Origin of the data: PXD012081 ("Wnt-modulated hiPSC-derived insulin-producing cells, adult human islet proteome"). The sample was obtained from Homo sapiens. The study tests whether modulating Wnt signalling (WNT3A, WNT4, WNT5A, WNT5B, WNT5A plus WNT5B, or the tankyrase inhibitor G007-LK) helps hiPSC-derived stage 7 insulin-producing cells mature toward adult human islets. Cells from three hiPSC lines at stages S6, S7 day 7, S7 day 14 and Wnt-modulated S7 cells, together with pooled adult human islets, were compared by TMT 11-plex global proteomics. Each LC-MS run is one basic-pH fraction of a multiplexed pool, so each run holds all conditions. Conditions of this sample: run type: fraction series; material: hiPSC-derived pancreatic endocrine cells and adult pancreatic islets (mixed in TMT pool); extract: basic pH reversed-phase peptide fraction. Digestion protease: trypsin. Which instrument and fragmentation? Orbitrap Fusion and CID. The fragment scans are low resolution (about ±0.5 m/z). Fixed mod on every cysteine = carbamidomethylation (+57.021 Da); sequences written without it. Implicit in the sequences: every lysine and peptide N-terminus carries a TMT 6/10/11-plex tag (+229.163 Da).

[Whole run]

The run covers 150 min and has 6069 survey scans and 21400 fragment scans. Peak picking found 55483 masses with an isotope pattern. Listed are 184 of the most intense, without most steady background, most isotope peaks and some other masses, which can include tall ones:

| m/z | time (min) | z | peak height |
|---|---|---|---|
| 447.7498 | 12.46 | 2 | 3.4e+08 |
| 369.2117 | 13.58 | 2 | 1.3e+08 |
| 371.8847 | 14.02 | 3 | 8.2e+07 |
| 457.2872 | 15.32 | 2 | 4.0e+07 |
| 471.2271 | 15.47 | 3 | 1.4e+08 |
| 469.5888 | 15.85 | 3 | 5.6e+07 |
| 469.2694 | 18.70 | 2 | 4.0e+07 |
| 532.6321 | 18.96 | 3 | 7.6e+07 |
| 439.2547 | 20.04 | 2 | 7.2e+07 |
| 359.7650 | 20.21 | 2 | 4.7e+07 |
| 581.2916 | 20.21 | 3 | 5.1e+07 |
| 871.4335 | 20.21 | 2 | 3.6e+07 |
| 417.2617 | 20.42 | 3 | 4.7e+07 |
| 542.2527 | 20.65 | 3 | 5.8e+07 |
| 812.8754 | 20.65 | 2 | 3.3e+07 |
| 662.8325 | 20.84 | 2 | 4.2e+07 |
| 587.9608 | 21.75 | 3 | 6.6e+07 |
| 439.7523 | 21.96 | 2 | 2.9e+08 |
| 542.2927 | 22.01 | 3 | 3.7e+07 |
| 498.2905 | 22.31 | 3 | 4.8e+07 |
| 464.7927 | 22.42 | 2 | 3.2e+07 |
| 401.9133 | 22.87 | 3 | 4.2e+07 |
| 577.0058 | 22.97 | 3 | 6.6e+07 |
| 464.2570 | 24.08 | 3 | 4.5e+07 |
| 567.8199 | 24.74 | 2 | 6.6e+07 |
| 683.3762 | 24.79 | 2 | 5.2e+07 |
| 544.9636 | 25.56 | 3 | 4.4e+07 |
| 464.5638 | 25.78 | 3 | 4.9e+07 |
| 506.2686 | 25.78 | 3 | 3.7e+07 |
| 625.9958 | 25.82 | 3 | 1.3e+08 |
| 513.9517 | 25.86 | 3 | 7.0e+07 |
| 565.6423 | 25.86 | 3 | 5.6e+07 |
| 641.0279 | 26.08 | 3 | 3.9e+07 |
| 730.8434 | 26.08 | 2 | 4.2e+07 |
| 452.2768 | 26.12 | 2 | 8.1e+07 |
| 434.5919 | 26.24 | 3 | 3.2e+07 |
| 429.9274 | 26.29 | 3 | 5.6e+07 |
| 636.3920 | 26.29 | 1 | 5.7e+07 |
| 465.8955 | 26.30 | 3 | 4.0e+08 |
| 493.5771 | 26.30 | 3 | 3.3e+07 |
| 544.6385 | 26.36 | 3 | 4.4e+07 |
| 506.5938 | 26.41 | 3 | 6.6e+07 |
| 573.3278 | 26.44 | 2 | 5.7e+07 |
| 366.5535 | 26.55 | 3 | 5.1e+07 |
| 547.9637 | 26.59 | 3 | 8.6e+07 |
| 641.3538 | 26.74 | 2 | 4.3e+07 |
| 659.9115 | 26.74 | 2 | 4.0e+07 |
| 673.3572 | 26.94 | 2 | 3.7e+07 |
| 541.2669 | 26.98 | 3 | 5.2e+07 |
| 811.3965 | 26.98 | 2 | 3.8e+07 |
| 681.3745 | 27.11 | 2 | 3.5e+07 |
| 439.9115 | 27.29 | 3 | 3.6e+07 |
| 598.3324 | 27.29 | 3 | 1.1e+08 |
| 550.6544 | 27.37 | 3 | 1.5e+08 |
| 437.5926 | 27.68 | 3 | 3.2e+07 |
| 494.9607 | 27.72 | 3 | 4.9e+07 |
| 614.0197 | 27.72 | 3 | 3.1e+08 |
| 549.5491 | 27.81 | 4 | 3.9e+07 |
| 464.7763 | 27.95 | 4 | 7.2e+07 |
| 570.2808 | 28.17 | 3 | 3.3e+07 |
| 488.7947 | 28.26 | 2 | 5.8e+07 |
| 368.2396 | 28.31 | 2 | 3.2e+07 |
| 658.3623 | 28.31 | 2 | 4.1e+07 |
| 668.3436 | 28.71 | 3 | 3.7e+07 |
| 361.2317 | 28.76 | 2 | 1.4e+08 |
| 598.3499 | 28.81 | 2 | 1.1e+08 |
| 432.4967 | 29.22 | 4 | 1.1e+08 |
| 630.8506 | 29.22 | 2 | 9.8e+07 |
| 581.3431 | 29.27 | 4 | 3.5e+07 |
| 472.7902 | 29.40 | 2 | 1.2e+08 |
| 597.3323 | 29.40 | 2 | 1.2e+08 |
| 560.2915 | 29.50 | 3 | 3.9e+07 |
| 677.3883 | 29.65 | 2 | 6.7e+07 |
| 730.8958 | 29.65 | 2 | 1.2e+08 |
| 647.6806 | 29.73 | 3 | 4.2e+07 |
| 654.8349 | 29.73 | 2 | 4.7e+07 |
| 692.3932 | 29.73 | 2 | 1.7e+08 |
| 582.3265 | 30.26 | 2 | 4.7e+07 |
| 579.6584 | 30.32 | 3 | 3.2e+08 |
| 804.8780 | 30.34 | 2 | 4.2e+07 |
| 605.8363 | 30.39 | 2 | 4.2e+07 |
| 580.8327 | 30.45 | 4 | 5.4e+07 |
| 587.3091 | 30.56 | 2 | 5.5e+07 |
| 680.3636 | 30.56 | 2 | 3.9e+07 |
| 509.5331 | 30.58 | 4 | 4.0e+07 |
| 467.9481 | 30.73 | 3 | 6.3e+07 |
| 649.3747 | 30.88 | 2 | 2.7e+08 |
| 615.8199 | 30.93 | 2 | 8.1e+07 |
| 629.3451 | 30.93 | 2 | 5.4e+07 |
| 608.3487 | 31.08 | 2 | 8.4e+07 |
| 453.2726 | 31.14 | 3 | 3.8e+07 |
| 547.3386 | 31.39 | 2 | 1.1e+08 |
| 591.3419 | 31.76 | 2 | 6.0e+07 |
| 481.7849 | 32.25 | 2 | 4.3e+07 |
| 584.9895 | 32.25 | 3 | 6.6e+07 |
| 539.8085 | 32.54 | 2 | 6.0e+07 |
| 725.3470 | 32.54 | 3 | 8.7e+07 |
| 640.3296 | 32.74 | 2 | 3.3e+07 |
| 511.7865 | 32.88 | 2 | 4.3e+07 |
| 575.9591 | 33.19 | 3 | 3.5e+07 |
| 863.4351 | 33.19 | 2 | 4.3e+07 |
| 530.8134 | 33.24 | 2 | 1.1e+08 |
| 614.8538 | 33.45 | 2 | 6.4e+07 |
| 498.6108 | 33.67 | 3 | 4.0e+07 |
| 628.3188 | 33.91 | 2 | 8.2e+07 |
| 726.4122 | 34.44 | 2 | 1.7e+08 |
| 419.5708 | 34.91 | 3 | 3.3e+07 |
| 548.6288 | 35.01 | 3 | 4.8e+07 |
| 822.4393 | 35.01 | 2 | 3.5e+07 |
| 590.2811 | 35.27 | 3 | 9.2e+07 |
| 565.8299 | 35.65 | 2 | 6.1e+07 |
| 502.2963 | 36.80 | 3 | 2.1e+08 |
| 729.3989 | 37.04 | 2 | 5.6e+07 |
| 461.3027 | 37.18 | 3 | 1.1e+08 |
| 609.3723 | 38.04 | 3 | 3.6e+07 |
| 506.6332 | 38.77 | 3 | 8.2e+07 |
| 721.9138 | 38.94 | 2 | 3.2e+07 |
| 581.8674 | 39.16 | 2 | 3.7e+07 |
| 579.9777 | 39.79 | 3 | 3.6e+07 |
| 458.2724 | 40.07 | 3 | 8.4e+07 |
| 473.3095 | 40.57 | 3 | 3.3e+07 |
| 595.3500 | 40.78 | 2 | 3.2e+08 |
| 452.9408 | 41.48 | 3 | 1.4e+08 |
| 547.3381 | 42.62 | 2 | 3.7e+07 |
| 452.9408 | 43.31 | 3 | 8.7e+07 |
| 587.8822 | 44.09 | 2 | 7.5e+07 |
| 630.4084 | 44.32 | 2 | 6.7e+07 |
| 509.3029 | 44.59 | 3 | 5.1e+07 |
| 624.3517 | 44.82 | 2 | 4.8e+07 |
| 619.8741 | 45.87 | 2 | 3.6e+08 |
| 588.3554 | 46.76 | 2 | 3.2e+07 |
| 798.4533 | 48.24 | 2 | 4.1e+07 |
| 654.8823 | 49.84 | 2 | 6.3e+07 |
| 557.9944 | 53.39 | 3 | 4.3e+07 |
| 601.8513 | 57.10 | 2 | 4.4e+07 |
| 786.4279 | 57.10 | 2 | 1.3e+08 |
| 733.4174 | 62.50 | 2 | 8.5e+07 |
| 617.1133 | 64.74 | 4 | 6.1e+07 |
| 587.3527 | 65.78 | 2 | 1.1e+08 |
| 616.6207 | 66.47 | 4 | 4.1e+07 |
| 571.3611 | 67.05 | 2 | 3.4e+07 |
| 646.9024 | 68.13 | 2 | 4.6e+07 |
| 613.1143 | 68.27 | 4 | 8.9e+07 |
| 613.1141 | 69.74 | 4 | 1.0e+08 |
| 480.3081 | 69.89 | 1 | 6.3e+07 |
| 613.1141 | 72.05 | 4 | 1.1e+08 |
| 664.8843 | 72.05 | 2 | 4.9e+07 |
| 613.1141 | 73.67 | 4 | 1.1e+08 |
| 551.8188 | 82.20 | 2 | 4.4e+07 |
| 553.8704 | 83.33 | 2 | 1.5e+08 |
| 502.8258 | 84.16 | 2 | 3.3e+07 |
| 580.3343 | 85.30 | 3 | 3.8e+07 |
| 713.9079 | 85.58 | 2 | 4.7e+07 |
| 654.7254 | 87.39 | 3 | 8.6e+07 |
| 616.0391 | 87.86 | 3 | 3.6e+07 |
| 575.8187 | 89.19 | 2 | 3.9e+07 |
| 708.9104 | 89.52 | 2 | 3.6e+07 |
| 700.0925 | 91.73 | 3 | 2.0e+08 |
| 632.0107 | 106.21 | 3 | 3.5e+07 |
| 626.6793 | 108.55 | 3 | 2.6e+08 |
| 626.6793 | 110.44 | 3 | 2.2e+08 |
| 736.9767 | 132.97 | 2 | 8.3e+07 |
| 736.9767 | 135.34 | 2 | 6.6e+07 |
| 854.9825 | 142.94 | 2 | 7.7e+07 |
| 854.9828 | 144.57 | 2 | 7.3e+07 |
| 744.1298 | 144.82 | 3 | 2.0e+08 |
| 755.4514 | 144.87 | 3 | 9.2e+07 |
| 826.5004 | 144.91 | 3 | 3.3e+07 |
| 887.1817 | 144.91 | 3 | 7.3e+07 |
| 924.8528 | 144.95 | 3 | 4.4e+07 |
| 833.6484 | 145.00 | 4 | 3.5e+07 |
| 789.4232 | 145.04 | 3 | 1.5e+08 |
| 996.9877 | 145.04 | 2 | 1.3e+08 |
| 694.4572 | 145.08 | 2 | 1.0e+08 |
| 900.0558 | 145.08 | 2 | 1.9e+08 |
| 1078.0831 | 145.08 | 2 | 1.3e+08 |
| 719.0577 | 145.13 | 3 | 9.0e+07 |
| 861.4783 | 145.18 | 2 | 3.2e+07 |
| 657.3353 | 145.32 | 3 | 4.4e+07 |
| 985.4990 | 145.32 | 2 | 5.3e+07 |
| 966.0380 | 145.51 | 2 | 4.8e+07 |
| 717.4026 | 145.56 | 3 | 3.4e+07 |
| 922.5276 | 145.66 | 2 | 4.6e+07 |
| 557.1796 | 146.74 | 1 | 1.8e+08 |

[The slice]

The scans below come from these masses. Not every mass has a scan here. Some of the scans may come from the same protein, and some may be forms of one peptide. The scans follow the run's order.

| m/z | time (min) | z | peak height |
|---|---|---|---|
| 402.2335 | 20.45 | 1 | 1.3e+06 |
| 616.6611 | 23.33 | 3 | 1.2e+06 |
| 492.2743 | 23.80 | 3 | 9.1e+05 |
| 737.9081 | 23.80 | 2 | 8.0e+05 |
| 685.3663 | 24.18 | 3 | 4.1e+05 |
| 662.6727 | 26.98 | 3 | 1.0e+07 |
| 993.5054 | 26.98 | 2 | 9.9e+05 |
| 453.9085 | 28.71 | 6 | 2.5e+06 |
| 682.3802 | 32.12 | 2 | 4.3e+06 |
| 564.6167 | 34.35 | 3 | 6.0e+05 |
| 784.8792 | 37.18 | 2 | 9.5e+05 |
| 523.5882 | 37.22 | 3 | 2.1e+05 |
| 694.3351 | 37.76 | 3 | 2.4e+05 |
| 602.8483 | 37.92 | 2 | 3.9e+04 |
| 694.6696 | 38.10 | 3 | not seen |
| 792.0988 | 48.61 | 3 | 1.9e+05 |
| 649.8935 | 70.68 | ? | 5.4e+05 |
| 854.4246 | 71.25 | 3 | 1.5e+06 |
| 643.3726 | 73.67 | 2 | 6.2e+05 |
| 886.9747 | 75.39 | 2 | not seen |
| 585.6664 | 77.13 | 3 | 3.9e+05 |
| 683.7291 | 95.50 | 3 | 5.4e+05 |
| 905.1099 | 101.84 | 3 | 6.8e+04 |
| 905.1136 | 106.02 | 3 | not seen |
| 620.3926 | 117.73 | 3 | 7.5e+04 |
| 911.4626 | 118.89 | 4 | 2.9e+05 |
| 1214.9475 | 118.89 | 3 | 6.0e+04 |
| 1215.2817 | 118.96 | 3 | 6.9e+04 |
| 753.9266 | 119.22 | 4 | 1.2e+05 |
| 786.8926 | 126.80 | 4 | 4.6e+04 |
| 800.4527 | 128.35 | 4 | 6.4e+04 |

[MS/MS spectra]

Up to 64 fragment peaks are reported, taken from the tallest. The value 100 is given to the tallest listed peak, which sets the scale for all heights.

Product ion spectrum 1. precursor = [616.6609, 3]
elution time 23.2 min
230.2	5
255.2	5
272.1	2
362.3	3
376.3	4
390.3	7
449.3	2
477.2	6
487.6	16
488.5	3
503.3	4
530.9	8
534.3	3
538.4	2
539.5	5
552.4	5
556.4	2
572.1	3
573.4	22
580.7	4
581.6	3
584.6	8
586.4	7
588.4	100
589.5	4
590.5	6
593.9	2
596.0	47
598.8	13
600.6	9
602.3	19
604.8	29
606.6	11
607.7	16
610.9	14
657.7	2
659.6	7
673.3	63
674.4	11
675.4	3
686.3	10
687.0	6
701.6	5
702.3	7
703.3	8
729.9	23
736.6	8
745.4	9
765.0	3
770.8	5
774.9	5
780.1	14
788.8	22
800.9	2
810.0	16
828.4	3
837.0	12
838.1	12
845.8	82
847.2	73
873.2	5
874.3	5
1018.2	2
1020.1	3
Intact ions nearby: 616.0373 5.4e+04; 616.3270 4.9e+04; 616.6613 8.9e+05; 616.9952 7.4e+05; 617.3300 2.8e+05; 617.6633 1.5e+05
Candidate peptides: {"CSPEKDGLGSSPR": "99%"}
Protein: Cationic amino acid transporter 2 (SLC7A2, P52569)
Peak labels: 255.2 y2-NH3, 272.1 y2, 362.3 a1, 390.3 b1, 449.3 a2, 477.2 b2, 503.3 y5, 556.4 b3-H2O, 573.4 y9(2+), 588.4 b6(2+), 610.9 p-H2O(3+), 673.3 y7 or b8(2+), 686.3 y11(2+), 703.3 b4, 729.9 y12(2+), 745.4 b10(2+), 780.1 b11-H2O(2+), 788.8 b11(2+)

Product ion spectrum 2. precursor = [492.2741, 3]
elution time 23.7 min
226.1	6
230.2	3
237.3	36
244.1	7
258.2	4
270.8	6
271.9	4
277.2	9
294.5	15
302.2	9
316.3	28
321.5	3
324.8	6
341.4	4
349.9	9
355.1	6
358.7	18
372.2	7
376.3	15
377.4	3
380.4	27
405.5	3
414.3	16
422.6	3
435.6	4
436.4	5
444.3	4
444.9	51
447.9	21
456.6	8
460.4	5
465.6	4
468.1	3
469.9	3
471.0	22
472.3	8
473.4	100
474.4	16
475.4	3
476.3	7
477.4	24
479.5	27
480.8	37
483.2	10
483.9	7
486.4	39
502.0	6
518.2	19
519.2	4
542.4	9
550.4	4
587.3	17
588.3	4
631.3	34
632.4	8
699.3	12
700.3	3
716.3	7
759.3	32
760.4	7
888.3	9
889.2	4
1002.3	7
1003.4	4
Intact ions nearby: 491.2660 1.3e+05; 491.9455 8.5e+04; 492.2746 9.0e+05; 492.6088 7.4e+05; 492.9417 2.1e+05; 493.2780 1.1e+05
Candidate peptides: {"QCLQENPK": "99%"}
Protein: Presequence protease, mitochondrial (PITRM1, Q5JRX3)
Peak labels: 237.3 y2(2+), 294.5 y3(2+), 316.3 b3(2+), 358.7 y4(2+), 376.3 y1, 377.4 y1+i, 380.4 b4(2+), 444.9 b5(2+), 473.4 y2, 474.4 y2+i, 479.5 y6(2+), 486.4 p-H2O(3+), 518.2 b2, 519.2 b2+i, 587.3 y3, 588.3 y3+i, 631.3 b3, 632.4 b3+i, 699.3 y4-NH3, 700.3 y4-NH3+i, 716.3 y4, 759.3 b4, 760.4 b4+i, 888.3 b5, 889.2 b5+i

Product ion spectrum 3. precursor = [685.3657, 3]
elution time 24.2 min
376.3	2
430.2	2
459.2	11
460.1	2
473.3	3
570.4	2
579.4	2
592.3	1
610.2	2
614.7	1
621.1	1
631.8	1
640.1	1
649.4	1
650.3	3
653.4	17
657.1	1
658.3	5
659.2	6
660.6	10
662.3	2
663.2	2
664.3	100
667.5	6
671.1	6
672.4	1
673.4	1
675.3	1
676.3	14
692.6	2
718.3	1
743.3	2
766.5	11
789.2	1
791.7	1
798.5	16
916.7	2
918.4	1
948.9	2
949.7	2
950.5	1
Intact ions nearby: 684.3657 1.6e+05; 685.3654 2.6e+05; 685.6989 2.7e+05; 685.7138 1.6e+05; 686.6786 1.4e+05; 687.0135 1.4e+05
Candidate peptides: {"NDPDKEYNM(+15.99)PK": "99%"}
Protein: Exocyst complex component 7 (EXOC7, Q9UPT5)
Peak labels: 459.2 b2, 460.1 b2+i, 473.3 y2, 579.4 b6(2+), 653.4 b4-H2O, 660.6 b7(2+), 671.1 b4, 798.5 y9(2+)

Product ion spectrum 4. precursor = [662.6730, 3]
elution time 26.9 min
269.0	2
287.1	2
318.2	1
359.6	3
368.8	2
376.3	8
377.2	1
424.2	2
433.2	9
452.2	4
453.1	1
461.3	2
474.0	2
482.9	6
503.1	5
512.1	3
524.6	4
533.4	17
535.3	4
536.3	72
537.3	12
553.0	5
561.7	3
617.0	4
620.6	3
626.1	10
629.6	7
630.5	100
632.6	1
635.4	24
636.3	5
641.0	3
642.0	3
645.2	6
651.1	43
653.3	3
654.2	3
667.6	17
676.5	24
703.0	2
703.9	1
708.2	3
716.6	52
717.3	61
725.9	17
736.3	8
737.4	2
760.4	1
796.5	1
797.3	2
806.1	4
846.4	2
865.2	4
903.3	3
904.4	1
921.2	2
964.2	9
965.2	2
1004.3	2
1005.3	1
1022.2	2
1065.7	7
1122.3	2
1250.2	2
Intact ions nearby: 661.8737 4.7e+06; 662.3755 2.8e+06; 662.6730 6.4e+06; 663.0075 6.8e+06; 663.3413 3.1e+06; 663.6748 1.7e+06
Candidate peptides: {"ESTGNM(+15.99)VTGQTVCK": "99%"}
Protein: Condensin complex subunit 1 (NCAPD2, Q15021)
Peak labels: 376.3 y1, 377.2 y1+i, 433.2 b6(2+) or y5(2+), 482.9 b7(2+), 512.1 y7(2+), 533.4 b8(2+), 536.3 y2, 537.3 y2+i, 617.0 b10-H2O(2+), 626.1 b10(2+) or y9-H2O(2+), 635.4 y3, 636.3 y3+i, 667.6 b11-H2O(2+), 676.5 b11(2+), 717.3 b12-H2O(2+), 725.9 b12(2+), 736.3 y4, 737.4 y4+i, 865.2 b6, 964.2 b7, 965.2 b7+i, 1065.7 b8

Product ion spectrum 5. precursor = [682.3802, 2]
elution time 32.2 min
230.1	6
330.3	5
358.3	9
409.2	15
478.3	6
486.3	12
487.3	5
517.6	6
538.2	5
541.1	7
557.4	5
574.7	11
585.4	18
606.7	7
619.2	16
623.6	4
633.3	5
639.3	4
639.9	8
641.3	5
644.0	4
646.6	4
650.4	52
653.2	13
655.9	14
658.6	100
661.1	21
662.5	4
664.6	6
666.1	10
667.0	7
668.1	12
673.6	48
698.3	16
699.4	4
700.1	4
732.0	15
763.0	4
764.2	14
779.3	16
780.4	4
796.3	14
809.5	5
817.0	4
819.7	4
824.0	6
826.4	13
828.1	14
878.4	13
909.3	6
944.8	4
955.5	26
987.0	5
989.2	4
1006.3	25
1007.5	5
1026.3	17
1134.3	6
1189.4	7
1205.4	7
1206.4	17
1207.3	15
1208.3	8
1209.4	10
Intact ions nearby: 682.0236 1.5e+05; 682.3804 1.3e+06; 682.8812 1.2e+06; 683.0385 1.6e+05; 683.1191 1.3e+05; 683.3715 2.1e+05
Candidate peptides: {"QQVLQEAYR": "99%"}
Protein: Arsenite methyltransferase (AS3MT, Q9HBK9)
Peak labels: 330.3 a1, 358.3 b1, 409.2 y3, 486.3 b2, 487.3 b2+i, 538.2 y4, 557.4 a3, 585.4 b3, 666.1 y5, 673.6 p-H2O(2+), 698.3 b4, 699.4 b4+i, 779.3 y6, 780.4 y6+i, 809.5 b5-NH3, 826.4 b5, 878.4 y7, 955.5 b6, 1006.3 y8, 1026.3 b7, 1189.4 b8

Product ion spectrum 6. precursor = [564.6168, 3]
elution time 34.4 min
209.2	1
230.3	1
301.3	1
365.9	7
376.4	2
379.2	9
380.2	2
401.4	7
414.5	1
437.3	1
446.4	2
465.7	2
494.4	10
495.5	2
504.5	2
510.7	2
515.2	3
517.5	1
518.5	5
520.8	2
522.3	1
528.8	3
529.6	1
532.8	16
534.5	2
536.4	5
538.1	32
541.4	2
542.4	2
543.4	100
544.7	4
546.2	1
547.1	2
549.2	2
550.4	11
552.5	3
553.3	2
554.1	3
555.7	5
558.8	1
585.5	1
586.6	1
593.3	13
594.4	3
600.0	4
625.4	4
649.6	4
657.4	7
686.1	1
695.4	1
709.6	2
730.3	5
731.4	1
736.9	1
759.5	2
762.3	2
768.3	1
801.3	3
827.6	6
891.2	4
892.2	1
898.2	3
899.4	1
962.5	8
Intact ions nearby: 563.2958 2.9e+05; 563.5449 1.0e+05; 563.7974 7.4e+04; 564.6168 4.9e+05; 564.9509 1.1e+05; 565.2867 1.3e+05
Candidate peptides: {"M(+15.99)QGSLEAHVN(+0.98)GFR": "98%"}
Protein: FACT complex subunit SPT16 (SUPT16H, Q9Y5B9)
Peak labels: 365.9 y6(2+), 379.2 y3, 380.2 y3+i, 401.4 y7(2+), 494.4 y4, 495.5 y4+i, 550.4 b8(2+), 593.3 y5, 600.0 b9(2+), 657.4 b10(2+), 730.3 y6, 731.4 y6+i, 759.5 b12(2+), 762.3 b5, 801.3 y7, 962.5 b7

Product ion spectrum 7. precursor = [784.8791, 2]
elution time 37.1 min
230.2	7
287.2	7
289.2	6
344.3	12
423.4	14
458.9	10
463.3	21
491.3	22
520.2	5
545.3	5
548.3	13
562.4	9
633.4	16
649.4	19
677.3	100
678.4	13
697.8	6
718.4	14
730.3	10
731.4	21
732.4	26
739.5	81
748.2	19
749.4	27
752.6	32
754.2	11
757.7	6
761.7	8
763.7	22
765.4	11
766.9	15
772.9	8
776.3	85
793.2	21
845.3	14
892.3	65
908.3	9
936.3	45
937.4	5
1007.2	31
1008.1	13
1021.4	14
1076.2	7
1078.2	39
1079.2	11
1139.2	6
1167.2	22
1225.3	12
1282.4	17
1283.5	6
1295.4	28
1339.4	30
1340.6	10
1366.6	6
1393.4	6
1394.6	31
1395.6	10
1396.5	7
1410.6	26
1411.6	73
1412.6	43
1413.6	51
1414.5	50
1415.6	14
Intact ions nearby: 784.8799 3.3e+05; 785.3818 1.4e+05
Candidate peptides: {"GGFGEVCACQVR": "99%"}
Protein: G protein-coupled receptor kinase 4 (GRK4, P32298) (or a close relative)
Peak labels: 287.2 b1, 344.3 b2, 463.3 a3, 491.3 b3, 520.2 a4, 545.3 y4-NH3, 548.3 b4, 562.4 y4, 633.4 y5, 677.3 b5, 678.4 b5+i, 793.2 y6, 892.3 y7, 908.3 a7, 936.3 b7, 937.4 b7+i, 1007.2 b8, 1008.1 b8+i, 1021.4 y8, 1078.2 y9, 1079.2 y9+i, 1167.2 b9, 1225.3 y10, 1282.4 y11, 1283.5 y11+i, 1295.4 b10, 1366.6 a11, 1394.6 b11, 1395.6 b11+i

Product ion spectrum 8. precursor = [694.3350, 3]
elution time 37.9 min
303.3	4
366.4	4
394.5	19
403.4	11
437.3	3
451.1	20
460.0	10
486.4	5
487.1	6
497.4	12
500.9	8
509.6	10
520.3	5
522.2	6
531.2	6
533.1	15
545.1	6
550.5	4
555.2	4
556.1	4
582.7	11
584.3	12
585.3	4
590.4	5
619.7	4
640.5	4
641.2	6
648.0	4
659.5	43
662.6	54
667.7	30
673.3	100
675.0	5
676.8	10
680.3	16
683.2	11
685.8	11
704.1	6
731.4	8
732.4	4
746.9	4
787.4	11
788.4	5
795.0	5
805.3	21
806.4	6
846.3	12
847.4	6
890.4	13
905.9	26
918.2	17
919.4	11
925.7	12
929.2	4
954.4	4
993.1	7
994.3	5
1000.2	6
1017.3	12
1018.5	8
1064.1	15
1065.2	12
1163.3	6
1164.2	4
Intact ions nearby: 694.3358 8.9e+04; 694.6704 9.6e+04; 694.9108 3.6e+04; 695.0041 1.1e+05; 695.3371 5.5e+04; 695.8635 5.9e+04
Candidate peptides: {"SASDNTLVAM(+15.99)DFSGHAGR": "99%"}
Protein: Growth factor receptor-bound protein 7 (GRB7, Q14451)
Peak labels: 460.0 y13(3+) or b7(2+), 497.4 y9(2+) or y5, 533.1 y10(2+), 582.7 y11(2+), 584.3 y6, 585.3 y6+i, 590.4 b4, 680.3 y13-H2O(2+), 704.1 b5, 731.4 y7, 732.4 y7+i, 787.4 b6-H2O, 788.4 b6-H2O+i, 805.3 b6, 806.4 b6+i, 846.3 y8, 890.4 a7 or b15(2+), 918.2 b7, 919.4 b7+i, 925.7 b16(2+), 1017.3 b8, 1064.1 y10, 1065.2 y10+i

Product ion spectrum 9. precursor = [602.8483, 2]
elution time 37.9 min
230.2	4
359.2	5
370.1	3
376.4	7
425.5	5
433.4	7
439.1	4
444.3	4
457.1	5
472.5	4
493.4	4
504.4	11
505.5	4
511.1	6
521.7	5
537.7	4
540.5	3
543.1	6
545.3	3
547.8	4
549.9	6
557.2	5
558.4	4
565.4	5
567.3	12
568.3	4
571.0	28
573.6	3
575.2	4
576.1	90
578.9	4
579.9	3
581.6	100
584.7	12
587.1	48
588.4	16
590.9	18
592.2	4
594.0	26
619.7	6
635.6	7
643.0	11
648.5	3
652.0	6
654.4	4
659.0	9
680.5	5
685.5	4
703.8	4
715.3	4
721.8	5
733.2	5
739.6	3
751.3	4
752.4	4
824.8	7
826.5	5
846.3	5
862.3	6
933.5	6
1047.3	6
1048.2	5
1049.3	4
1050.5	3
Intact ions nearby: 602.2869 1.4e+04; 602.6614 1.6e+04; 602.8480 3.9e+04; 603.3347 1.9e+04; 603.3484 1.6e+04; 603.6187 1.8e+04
Candidate peptides: {"EIYVQAPR": "90%"}
Protein: Leucine-rich repeat LGI family member 2 (LGI2, Q8N0V4)
Peak labels: 359.2 b1, 444.3 a2, 472.5 b2, 594.0 p-H2O(2+), 846.3 y7, 933.5 b6

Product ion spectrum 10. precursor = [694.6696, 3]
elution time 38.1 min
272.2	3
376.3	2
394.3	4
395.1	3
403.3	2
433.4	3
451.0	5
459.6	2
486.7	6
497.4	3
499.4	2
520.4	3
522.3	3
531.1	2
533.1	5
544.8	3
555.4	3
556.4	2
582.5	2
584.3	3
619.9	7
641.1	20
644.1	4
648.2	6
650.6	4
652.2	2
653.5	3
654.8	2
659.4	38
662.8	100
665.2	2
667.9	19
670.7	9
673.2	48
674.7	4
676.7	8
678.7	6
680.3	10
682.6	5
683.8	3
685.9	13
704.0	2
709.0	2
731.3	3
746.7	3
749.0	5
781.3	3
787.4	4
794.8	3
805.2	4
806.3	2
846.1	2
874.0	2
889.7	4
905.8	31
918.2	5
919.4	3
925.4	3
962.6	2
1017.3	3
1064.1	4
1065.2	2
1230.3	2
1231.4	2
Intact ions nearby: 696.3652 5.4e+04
Candidate peptides: {"SASDNTLVAM(+15.99)DFSGHAGR at M+1": "90%"}
Protein: Growth factor receptor-bound protein 7 (GRB7, Q14451)
Peak labels: 544.8 b9(2+), 680.3 y13-H2O(2+), 704.0 b5, 731.3 y7, 805.2 b6, 806.3 b6+i, 846.1 y8, 889.7 b15(2+), 918.2 b7, 919.4 b7+i, 925.4 b16(2+), 1017.3 b8, 1064.1 y10, 1065.2 y10+i

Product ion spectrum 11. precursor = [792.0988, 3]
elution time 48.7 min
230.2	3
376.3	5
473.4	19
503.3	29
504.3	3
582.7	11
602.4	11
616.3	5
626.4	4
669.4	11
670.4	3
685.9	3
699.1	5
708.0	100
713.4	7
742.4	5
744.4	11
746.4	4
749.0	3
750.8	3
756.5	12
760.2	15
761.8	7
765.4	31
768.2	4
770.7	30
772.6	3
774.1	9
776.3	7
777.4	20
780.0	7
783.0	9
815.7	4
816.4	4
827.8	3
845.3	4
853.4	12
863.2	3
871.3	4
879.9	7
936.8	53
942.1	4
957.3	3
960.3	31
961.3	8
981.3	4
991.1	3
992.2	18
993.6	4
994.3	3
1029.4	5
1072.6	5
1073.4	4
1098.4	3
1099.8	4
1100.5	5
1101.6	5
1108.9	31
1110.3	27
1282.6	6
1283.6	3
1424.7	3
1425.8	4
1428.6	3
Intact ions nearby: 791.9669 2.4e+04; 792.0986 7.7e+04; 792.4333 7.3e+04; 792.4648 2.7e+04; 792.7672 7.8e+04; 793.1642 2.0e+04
Candidate peptides: {"SADLQTN(+0.98)GCVTTARPVPK": "98%"}
Protein: Arsenite methyltransferase (AS3MT, Q9HBK9)
Peak labels: 376.3 y1, 473.4 y2, 503.3 b3, 504.3 b3+i, 616.3 b4, 669.4 y4, 670.4 y4+i, 708.0 y11(2+), 744.4 b5, 756.5 y12-H2O(2+), 765.4 y12(2+), 845.3 b6, 853.4 b14(2+), 879.9 y14(2+), 936.8 y15(2+), 960.3 b7, 961.3 b7+i, 994.3 y16(2+)

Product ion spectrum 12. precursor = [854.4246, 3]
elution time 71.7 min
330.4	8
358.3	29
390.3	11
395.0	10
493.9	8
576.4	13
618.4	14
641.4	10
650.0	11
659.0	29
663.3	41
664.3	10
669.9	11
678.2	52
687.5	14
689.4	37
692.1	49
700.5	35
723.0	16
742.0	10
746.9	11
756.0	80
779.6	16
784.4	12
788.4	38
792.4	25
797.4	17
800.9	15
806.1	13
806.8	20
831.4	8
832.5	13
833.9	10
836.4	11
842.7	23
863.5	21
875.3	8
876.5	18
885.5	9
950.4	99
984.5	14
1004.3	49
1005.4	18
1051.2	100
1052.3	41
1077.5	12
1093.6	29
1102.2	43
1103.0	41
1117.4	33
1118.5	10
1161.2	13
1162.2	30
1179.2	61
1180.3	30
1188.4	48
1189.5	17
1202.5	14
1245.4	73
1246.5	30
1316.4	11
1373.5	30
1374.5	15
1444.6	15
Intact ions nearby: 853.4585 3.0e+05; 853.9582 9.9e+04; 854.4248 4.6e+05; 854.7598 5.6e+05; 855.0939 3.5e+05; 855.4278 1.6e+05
Candidate peptides: {"QPYAVSELAGHQTSAESWGTGR": "99%"}
Protein: Large ribosomal subunit protein uL4 (RPL4, P36578)
Peak labels: 390.3 y4, 576.4 y5, 618.4 b3, 659.0 y12(2+), 663.3 y6, 664.3 y6+i, 687.5 y13(2+), 689.4 b4, 692.1 b11(2+), 723.0 y14(2+), 746.9 b12-H2O(2+), 756.0 b12(2+), 779.6 y15(2+), 788.4 b5, 792.4 y7, 797.4 b13-H2O(2+), 806.8 b13(2+), 863.5 y8, 875.3 b6, 876.5 b15-H2O(2+), 885.5 b15(2+), 950.4 y9, 984.5 b17-H2O(2+), 1004.3 b7, 1005.4 b7+i, 1051.2 y10, 1052.3 y10+i, 1077.5 b18-H2O(2+), 1102.2 y21(2+), 1117.4 b8, 1118.5 b8+i, 1179.2 y11, 1180.3 y11+i, 1188.4 b9, 1189.5 b9+i, 1245.4 b10, 1246.5 b10+i, 1316.4 y12, 1373.5 y13, 1374.5 y13+i, 1444.6 y14

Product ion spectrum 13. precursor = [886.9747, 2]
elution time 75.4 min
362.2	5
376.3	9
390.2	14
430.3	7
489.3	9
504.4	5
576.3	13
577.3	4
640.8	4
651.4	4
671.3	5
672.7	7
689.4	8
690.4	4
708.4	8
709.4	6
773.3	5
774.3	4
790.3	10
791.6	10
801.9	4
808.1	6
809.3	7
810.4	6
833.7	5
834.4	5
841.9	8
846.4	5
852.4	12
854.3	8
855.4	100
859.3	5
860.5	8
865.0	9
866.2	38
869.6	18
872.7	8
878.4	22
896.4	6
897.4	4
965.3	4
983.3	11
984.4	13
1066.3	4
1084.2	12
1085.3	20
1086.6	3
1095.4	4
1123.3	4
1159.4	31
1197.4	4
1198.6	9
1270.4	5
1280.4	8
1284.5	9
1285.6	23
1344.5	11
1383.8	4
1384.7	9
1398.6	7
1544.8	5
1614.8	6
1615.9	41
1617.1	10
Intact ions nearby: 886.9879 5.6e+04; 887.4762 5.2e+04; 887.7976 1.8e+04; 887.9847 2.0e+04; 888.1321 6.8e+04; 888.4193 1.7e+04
Candidate peptides: {"CVSLTSSTGFQK": "90%"}
Protein: Lithostathine-1-alpha (REG1A, P05451)
Peak labels: 362.2 a1, 376.3 y1, 390.2 b1, 489.3 b2, 504.4 y2, 576.3 b3, 577.3 b3+i, 651.4 y3, 671.3 b4-H2O, 689.4 b4, 708.4 y4, 790.3 b5, 809.3 y5, 859.3 b6-H2O, 896.4 y6, 897.4 y6+i, 965.3 y7-H2O, 983.3 y7, 1284.5 y10, 1383.8 y11

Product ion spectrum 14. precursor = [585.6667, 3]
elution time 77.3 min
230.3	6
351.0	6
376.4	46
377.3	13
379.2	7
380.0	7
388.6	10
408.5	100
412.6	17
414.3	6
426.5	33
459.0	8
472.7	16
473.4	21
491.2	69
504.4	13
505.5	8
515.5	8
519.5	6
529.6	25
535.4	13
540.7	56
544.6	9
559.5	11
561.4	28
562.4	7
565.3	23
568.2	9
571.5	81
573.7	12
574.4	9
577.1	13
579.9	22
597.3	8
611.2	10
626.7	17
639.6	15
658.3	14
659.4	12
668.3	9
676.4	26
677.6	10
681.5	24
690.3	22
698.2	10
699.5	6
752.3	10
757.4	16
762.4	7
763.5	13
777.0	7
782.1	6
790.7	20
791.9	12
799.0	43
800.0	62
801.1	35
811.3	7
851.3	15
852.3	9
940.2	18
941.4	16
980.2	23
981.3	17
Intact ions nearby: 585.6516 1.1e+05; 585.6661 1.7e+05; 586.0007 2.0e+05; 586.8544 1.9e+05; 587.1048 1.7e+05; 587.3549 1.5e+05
Candidate peptides: {"KLDELYGTW(+15.99)R": "90%"}
Protein: Large ribosomal subunit protein uL4 (RPL4, P36578)
Peak labels: 351.0 b2(2+), 408.5 b3(2+), 529.6 b5(2+), 535.4 y4, 559.5 a1, 579.9 p-H2O(3+), 611.2 b6(2+), 639.6 b7(2+), 690.3 b8(2+), 698.2 y5, 782.1 b9-H2O(2+), 811.3 y6

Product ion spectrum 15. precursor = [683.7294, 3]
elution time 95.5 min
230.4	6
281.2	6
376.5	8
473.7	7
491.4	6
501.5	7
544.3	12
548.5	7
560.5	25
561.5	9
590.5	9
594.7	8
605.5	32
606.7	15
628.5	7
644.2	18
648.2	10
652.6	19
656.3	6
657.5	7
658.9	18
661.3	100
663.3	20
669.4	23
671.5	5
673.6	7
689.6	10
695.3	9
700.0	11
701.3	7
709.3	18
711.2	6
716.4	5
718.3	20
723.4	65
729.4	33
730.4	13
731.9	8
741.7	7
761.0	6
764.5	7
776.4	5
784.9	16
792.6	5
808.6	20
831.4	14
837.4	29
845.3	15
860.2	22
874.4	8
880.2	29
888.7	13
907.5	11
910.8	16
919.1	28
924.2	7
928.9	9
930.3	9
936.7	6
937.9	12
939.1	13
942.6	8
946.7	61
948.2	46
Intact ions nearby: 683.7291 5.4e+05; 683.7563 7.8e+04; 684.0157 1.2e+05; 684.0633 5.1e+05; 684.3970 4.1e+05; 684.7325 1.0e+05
Candidate peptides: {"TGLIDKTQEPFSVR": "99%"}
Protein: mRNA-capping enzyme (RNGTT, O60942)
Peak labels: 501.5 b3, 594.7 b7(2+), 605.5 y5, 606.7 y5+i, 658.9 b8(2+), 661.3 y9(2+), 716.4 y6-H2O, 718.3 y10(2+), 723.4 b9(2+), 729.4 b5, 730.4 b5+i, 831.4 y12(2+), 845.3 b11(2+) or y7-NH3, 860.2 y13(2+), 888.7 b12(2+)

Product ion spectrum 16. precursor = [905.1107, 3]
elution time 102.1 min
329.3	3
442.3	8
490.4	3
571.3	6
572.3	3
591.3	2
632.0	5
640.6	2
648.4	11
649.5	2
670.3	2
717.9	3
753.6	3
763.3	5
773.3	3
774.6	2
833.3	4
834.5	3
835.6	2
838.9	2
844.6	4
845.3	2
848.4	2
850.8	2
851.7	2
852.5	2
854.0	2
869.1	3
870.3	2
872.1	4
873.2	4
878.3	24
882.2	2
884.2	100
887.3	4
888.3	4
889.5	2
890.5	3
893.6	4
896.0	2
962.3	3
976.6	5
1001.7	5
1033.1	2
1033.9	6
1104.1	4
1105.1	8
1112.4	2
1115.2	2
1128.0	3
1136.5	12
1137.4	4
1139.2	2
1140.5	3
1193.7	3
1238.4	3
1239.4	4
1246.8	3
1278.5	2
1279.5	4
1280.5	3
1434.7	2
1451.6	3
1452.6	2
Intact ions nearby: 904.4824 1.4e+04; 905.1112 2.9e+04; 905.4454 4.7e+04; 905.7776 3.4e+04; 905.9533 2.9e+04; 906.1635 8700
Candidate peptides: {"VIPSFM(+15.99)CQAGDFTNHN(+0.98)GTGGK": "90%"}
Protein: Peptidyl-prolyl cis-trans isomerase F, mitochondrial (PPIF, P30405)
Peak labels: 329.3 b1, 442.3 b2, 490.4 y3, 591.3 y4, 632.0 y10(2+), 648.4 y5, 649.5 y5+i, 753.6 y13(2+), 763.3 y6, 773.3 b5, 1136.5 y19(2+), 1279.5 b9, 1280.5 b9+i, 1451.6 b11, 1452.6 b11+i

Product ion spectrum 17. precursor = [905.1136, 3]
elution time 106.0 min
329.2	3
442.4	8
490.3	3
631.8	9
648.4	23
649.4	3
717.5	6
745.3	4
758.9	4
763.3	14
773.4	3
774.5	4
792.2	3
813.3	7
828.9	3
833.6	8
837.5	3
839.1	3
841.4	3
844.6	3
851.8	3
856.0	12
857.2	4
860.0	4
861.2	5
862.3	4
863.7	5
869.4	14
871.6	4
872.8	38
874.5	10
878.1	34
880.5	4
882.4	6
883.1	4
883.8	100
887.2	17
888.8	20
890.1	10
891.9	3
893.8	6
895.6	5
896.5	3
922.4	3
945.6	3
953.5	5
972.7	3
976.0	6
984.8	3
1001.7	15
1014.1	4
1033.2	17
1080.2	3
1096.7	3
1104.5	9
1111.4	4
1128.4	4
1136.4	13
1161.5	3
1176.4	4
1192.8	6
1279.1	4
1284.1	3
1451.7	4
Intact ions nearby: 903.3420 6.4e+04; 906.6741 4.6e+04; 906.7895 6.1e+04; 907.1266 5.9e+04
The same precursor as scan 16, but 4 min later. Recurring here: scan 16's b2, b5, b11, y3, y5, y6, y10(2+) and y19(2+).
Candidate peptides: {"VIPSFM(+15.99)CQAGDFTNHN(+0.98)GTGGK": "85%"}
Protein: Peptidyl-prolyl cis-trans isomerase F, mitochondrial (PPIF, P30405)
Peak labels: 329.2 b1, 442.4 b2, 490.3 y3, 631.8 y10(2+), 648.4 y5, 649.4 y5+i, 763.3 y6, 773.4 b5, 882.4 y7-H2O, 888.8 y15-NH3(2+) or y15-H2O(2+), 976.0 b15(2+), 1033.2 b16(2+), 1136.4 y19(2+), 1451.7 b11

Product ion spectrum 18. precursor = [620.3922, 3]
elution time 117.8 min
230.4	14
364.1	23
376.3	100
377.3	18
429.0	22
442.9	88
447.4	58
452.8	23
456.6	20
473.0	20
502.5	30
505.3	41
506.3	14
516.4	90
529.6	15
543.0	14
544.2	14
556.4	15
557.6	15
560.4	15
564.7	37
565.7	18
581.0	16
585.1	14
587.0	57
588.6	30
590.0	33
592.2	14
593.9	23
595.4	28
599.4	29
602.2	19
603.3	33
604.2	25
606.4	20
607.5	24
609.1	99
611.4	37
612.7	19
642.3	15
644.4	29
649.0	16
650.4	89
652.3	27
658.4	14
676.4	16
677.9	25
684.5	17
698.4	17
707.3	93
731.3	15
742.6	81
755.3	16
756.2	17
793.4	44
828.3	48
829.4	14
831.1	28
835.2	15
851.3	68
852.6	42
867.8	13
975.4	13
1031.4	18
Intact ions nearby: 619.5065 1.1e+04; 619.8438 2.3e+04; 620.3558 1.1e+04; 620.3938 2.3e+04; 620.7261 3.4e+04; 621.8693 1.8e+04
Candidate peptides: {"KAPEFPILEK": "99%"}
Protein: BBSome complex member BBS4 (BBS4, Q96RK4)
Peak labels: 376.3 y1, 377.3 y1+i, 442.9 b4(2+), 505.3 y2, 506.3 y2+i, 516.4 b5(2+), 564.7 b6(2+), 658.4 b2, 677.9 b8(2+), 731.3 y4, 742.6 b9(2+), 755.3 b3, 828.3 y5, 829.4 y5+i, 975.4 y6, 1031.4 b5

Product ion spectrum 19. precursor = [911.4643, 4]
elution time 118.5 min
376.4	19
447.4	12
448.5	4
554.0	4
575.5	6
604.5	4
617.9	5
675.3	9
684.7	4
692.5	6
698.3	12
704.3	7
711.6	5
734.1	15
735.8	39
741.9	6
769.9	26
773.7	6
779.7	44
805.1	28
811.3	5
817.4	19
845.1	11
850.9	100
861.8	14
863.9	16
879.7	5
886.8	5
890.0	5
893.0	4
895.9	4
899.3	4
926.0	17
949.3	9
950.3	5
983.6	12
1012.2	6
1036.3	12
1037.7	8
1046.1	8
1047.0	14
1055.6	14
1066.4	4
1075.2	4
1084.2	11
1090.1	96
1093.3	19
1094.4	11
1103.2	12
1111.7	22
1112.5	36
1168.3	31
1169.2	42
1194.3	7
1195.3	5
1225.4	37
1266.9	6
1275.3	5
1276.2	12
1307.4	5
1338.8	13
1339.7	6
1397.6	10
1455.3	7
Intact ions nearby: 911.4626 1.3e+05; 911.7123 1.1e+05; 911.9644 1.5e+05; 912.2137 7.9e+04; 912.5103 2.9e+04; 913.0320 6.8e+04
Candidate peptides: {"GTEGHQGPLTCVAANQDGSLILTGSVDCQAK": "99%"}
Protein: Angio-associated migratory cell protein (AAMP, Q13685)
Peak labels: 376.4 y1, 447.4 y2, 448.5 y2+i, 554.0 b9(2+), 575.5 y3, 604.5 b10(2+), 684.7 b11(2+), 711.6 b5, 734.1 b12(2+), 735.8 y4, 769.9 b13(2+), 805.1 b14(2+), 811.3 y13(2+), 850.9 y5, 879.7 b7-NH3, 926.0 b16(2+), 983.6 b17(2+), 1012.2 b18(2+), 1055.6 b19(2+), 1103.2 b20-H2O(2+), 1225.4 b22(2+), 1266.9 b23-H2O(2+), 1397.6 b26(2+)

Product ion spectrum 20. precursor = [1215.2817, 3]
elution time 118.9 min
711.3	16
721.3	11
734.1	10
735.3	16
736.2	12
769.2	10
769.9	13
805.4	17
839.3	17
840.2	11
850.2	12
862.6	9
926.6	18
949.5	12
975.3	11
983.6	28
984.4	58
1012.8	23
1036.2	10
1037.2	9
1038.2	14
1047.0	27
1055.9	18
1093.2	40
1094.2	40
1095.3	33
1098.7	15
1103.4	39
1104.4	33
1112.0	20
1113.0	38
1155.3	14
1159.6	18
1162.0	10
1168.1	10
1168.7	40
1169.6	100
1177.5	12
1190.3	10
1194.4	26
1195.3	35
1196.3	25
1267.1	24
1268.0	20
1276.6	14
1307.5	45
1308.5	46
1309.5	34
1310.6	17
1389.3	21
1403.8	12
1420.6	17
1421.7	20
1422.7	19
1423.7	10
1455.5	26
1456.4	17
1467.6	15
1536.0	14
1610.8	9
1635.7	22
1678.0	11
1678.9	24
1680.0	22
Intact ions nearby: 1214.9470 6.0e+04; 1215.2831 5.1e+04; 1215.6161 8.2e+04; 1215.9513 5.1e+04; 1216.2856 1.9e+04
Candidate peptides: {"GTEGHQGPLTCVAANQDGSLILTGSVDCQAK at M+1": "50%", "GTEGHQ(+0.98)GPLTCVAANQDGSLILTGSVDCQAK": "25%", "GTEGHQGPLTCVAAN(+0.98)QDGSLILTGSVDCQAK": "10%"}
Protein: Angio-associated migratory cell protein (AAMP, Q13685)
Peak labels, assuming the first: 711.3 b5, 735.3 y4, 769.2 b13(2+), 839.3 b6, 840.2 b6+i, 850.2 y5, 949.5 y6, 975.3 b8-H2O, 983.6 b17(2+), 1036.2 y7, 1093.2 y8, 1112.0 b20(2+), 1159.6 b21-H2O(2+), 1168.7 b21(2+), 1177.5 y9-NH3, 1194.4 y9, 1307.5 y10, 1420.6 y11, 1678.9 y30(2+)

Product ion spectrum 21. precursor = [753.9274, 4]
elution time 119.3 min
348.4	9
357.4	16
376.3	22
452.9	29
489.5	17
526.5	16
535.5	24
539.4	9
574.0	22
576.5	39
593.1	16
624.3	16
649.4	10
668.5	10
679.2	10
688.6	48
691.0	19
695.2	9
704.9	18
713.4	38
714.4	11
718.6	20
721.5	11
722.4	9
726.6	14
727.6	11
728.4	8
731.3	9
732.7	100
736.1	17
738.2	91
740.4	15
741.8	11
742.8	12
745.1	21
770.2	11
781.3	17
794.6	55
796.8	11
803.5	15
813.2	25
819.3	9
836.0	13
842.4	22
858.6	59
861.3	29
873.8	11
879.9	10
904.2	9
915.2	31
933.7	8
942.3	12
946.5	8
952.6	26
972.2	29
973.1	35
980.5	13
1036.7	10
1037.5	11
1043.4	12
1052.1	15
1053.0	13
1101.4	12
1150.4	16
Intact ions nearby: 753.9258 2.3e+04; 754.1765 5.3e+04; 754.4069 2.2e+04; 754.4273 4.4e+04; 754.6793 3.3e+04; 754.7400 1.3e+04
Candidate peptides: {"SDKDLETQVIQLN(+0.98)EQVHSLK": "65%", "SDKDLETQVIQLNEQ(+0.98)VHSLK": "30%"}
Protein: Microtubule-associated protein RP/EB family member 2 (MAPRE2, Q15555)
Peak labels, assuming the first: 376.3 y1, 452.9 b4(2+), 489.5 y2, 535.5 y7(2+), 574.0 b6(2+), 576.5 y3, 593.1 y8(2+), 688.6 b8(2+), 713.4 y4 or y10(2+), 738.2 b9(2+), 770.2 y11(2+), 794.6 b10(2+), 858.6 b11(2+), 915.2 b12(2+), 1037.5 b14(2+), 1101.4 b15(2+)

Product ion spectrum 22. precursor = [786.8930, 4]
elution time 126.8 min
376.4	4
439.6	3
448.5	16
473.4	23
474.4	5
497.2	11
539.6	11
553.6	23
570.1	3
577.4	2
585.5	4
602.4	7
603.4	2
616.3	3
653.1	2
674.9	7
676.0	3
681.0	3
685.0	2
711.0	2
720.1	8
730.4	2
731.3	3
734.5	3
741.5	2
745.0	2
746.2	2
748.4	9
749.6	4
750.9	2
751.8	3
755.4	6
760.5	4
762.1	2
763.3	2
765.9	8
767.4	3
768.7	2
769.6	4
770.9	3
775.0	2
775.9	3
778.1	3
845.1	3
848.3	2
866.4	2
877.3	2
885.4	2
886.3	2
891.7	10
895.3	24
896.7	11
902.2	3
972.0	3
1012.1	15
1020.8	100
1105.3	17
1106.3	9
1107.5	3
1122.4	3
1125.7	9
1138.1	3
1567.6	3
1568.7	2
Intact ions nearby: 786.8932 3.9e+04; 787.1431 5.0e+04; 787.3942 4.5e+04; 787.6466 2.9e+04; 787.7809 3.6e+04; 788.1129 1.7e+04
Candidate peptides: {"LLEYM(+15.99)PLPPEEAENGENAGNEEPK": "90%"}
Protein: Apoptosis inhibitor 5 (API5, Q9BZZ5)
Peak labels: 376.4 y1, 448.5 b5(2+), 473.4 y2, 474.4 y2+i, 553.6 b7(2+), 585.5 b3, 602.4 y3, 603.4 y3+i, 731.3 y4, 748.4 b4, 749.6 b4+i, 885.4 y6-NH3, 895.3 b5, 972.0 y16(2+), 1020.8 y17(2+), 1105.3 b7, 1106.3 b7+i, 1125.7 y19(2+)

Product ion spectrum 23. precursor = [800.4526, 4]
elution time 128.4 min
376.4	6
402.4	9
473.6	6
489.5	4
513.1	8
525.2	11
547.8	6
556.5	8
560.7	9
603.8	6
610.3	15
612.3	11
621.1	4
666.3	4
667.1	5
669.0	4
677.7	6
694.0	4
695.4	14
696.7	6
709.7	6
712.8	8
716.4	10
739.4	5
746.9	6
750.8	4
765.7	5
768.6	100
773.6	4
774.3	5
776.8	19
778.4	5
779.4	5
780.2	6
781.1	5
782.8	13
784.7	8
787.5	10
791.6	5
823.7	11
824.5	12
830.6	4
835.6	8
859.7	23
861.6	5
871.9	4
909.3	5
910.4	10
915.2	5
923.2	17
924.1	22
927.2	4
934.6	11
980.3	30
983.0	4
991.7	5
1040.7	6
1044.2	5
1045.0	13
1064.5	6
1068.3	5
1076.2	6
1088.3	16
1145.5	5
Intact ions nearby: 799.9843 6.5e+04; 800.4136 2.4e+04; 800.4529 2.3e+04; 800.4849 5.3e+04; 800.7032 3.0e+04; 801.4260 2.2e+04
Candidate peptides: {"TAPPVTNNSEIQASEVLVAADKEK": "99%"}
Protein: Msx2-interacting protein (SPEN, Q96T58)
Peak labels: 402.4 b2, 695.4 b5, 776.8 b13(2+), 835.6 y19(3+), 859.7 y12(2+), 910.4 b7, 934.6 b16(2+), 980.3 y14(2+), 1045.0 y15(2+), 1088.3 y16(2+)

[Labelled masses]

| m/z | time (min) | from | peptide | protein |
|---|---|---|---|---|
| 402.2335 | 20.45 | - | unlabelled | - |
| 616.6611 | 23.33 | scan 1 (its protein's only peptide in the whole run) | CSPEKDGLGSSPR | SLC7A2 (rests on one peptide) |
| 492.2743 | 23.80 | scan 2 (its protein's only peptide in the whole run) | QCLQENPK | PITRM1 (rests on one peptide) |
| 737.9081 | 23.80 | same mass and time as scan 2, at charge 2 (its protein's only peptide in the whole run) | QCLQENPK | PITRM1 (rests on one peptide) |
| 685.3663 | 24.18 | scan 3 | NDPDKEYNM(+15.99)PK | EXOC7 |
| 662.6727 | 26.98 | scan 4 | ESTGNM(+15.99)VTGQTVCK | NCAPD2 |
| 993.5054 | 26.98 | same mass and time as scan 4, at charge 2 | ESTGNM(+15.99)VTGQTVCK | NCAPD2 |
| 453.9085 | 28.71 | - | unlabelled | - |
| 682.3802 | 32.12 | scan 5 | QQVLQEAYR | AS3MT |
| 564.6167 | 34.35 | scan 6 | M(+15.99)QGSLEAHVN(+0.98)GFR | SUPT16H |
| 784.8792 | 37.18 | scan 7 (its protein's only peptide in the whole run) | GGFGEVCACQVR | GRK4 (or a close relative) (rests on one peptide) |
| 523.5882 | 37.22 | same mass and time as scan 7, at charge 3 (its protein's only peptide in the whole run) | GGFGEVCACQVR | GRK4 (or a close relative) (rests on one peptide) |
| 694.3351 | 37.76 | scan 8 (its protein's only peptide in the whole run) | SASDNTLVAM(+15.99)DFSGHAGR | GRB7 (rests on one peptide) |
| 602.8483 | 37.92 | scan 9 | EIYVQAPR | LGI2 |
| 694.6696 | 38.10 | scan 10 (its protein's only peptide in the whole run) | SASDNTLVAM(+15.99)DFSGHAGR at M+1 | GRB7 (rests on one peptide) |
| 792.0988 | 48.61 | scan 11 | SADLQTN(+0.98)GCVTTARPVPK | AS3MT |
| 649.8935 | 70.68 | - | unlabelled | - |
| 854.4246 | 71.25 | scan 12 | QPYAVSELAGHQTSAESWGTGR | RPL4 |
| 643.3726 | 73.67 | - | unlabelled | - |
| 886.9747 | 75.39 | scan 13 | CVSLTSSTGFQK | REG1A |
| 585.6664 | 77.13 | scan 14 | KLDELYGTW(+15.99)R | RPL4 |
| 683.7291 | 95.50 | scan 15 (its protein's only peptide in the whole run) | TGLIDKTQEPFSVR | RNGTT (rests on one peptide) |
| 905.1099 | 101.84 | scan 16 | VIPSFM(+15.99)CQAGDFTNHN(+0.98)GTGGK | PPIF |
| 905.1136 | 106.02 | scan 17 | VIPSFM(+15.99)CQAGDFTNHN(+0.98)GTGGK | PPIF |
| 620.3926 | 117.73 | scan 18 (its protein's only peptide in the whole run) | KAPEFPILEK | BBS4 (rests on one peptide) |
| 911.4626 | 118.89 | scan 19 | GTEGHQGPLTCVAANQDGSLILTGSVDCQAK | AAMP |
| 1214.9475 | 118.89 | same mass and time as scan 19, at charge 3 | GTEGHQGPLTCVAANQDGSLILTGSVDCQAK | AAMP |
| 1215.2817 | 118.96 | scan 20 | GTEGHQGPLTCVAANQDGSLILTGSVDCQAK at M+1 (modification uncertain) | AAMP |
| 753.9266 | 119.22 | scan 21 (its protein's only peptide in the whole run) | SDKDLETQVIQLN(+0.98)EQVHSLK (site uncertain) | MAPRE2 (rests on one peptide) |
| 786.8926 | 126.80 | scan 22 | LLEYM(+15.99)PLPPEEAENGENAGNEEPK | API5 |
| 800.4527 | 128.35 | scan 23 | TAPPVTNNSEIQASEVLVAADKEK | SPEN |

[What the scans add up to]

- Scans 5 and 11: 2 peptides of Arsenite methyltransferase (AS3MT, Q9HBK9). These scans cover residues 24-41 and 165-173 of its 375 residues.
- Scans 12 and 14: 2 peptides of Large ribosomal subunit protein uL4 (RPL4, P36578). These scans cover residues 50-71 and 259-268 of its 427 residues.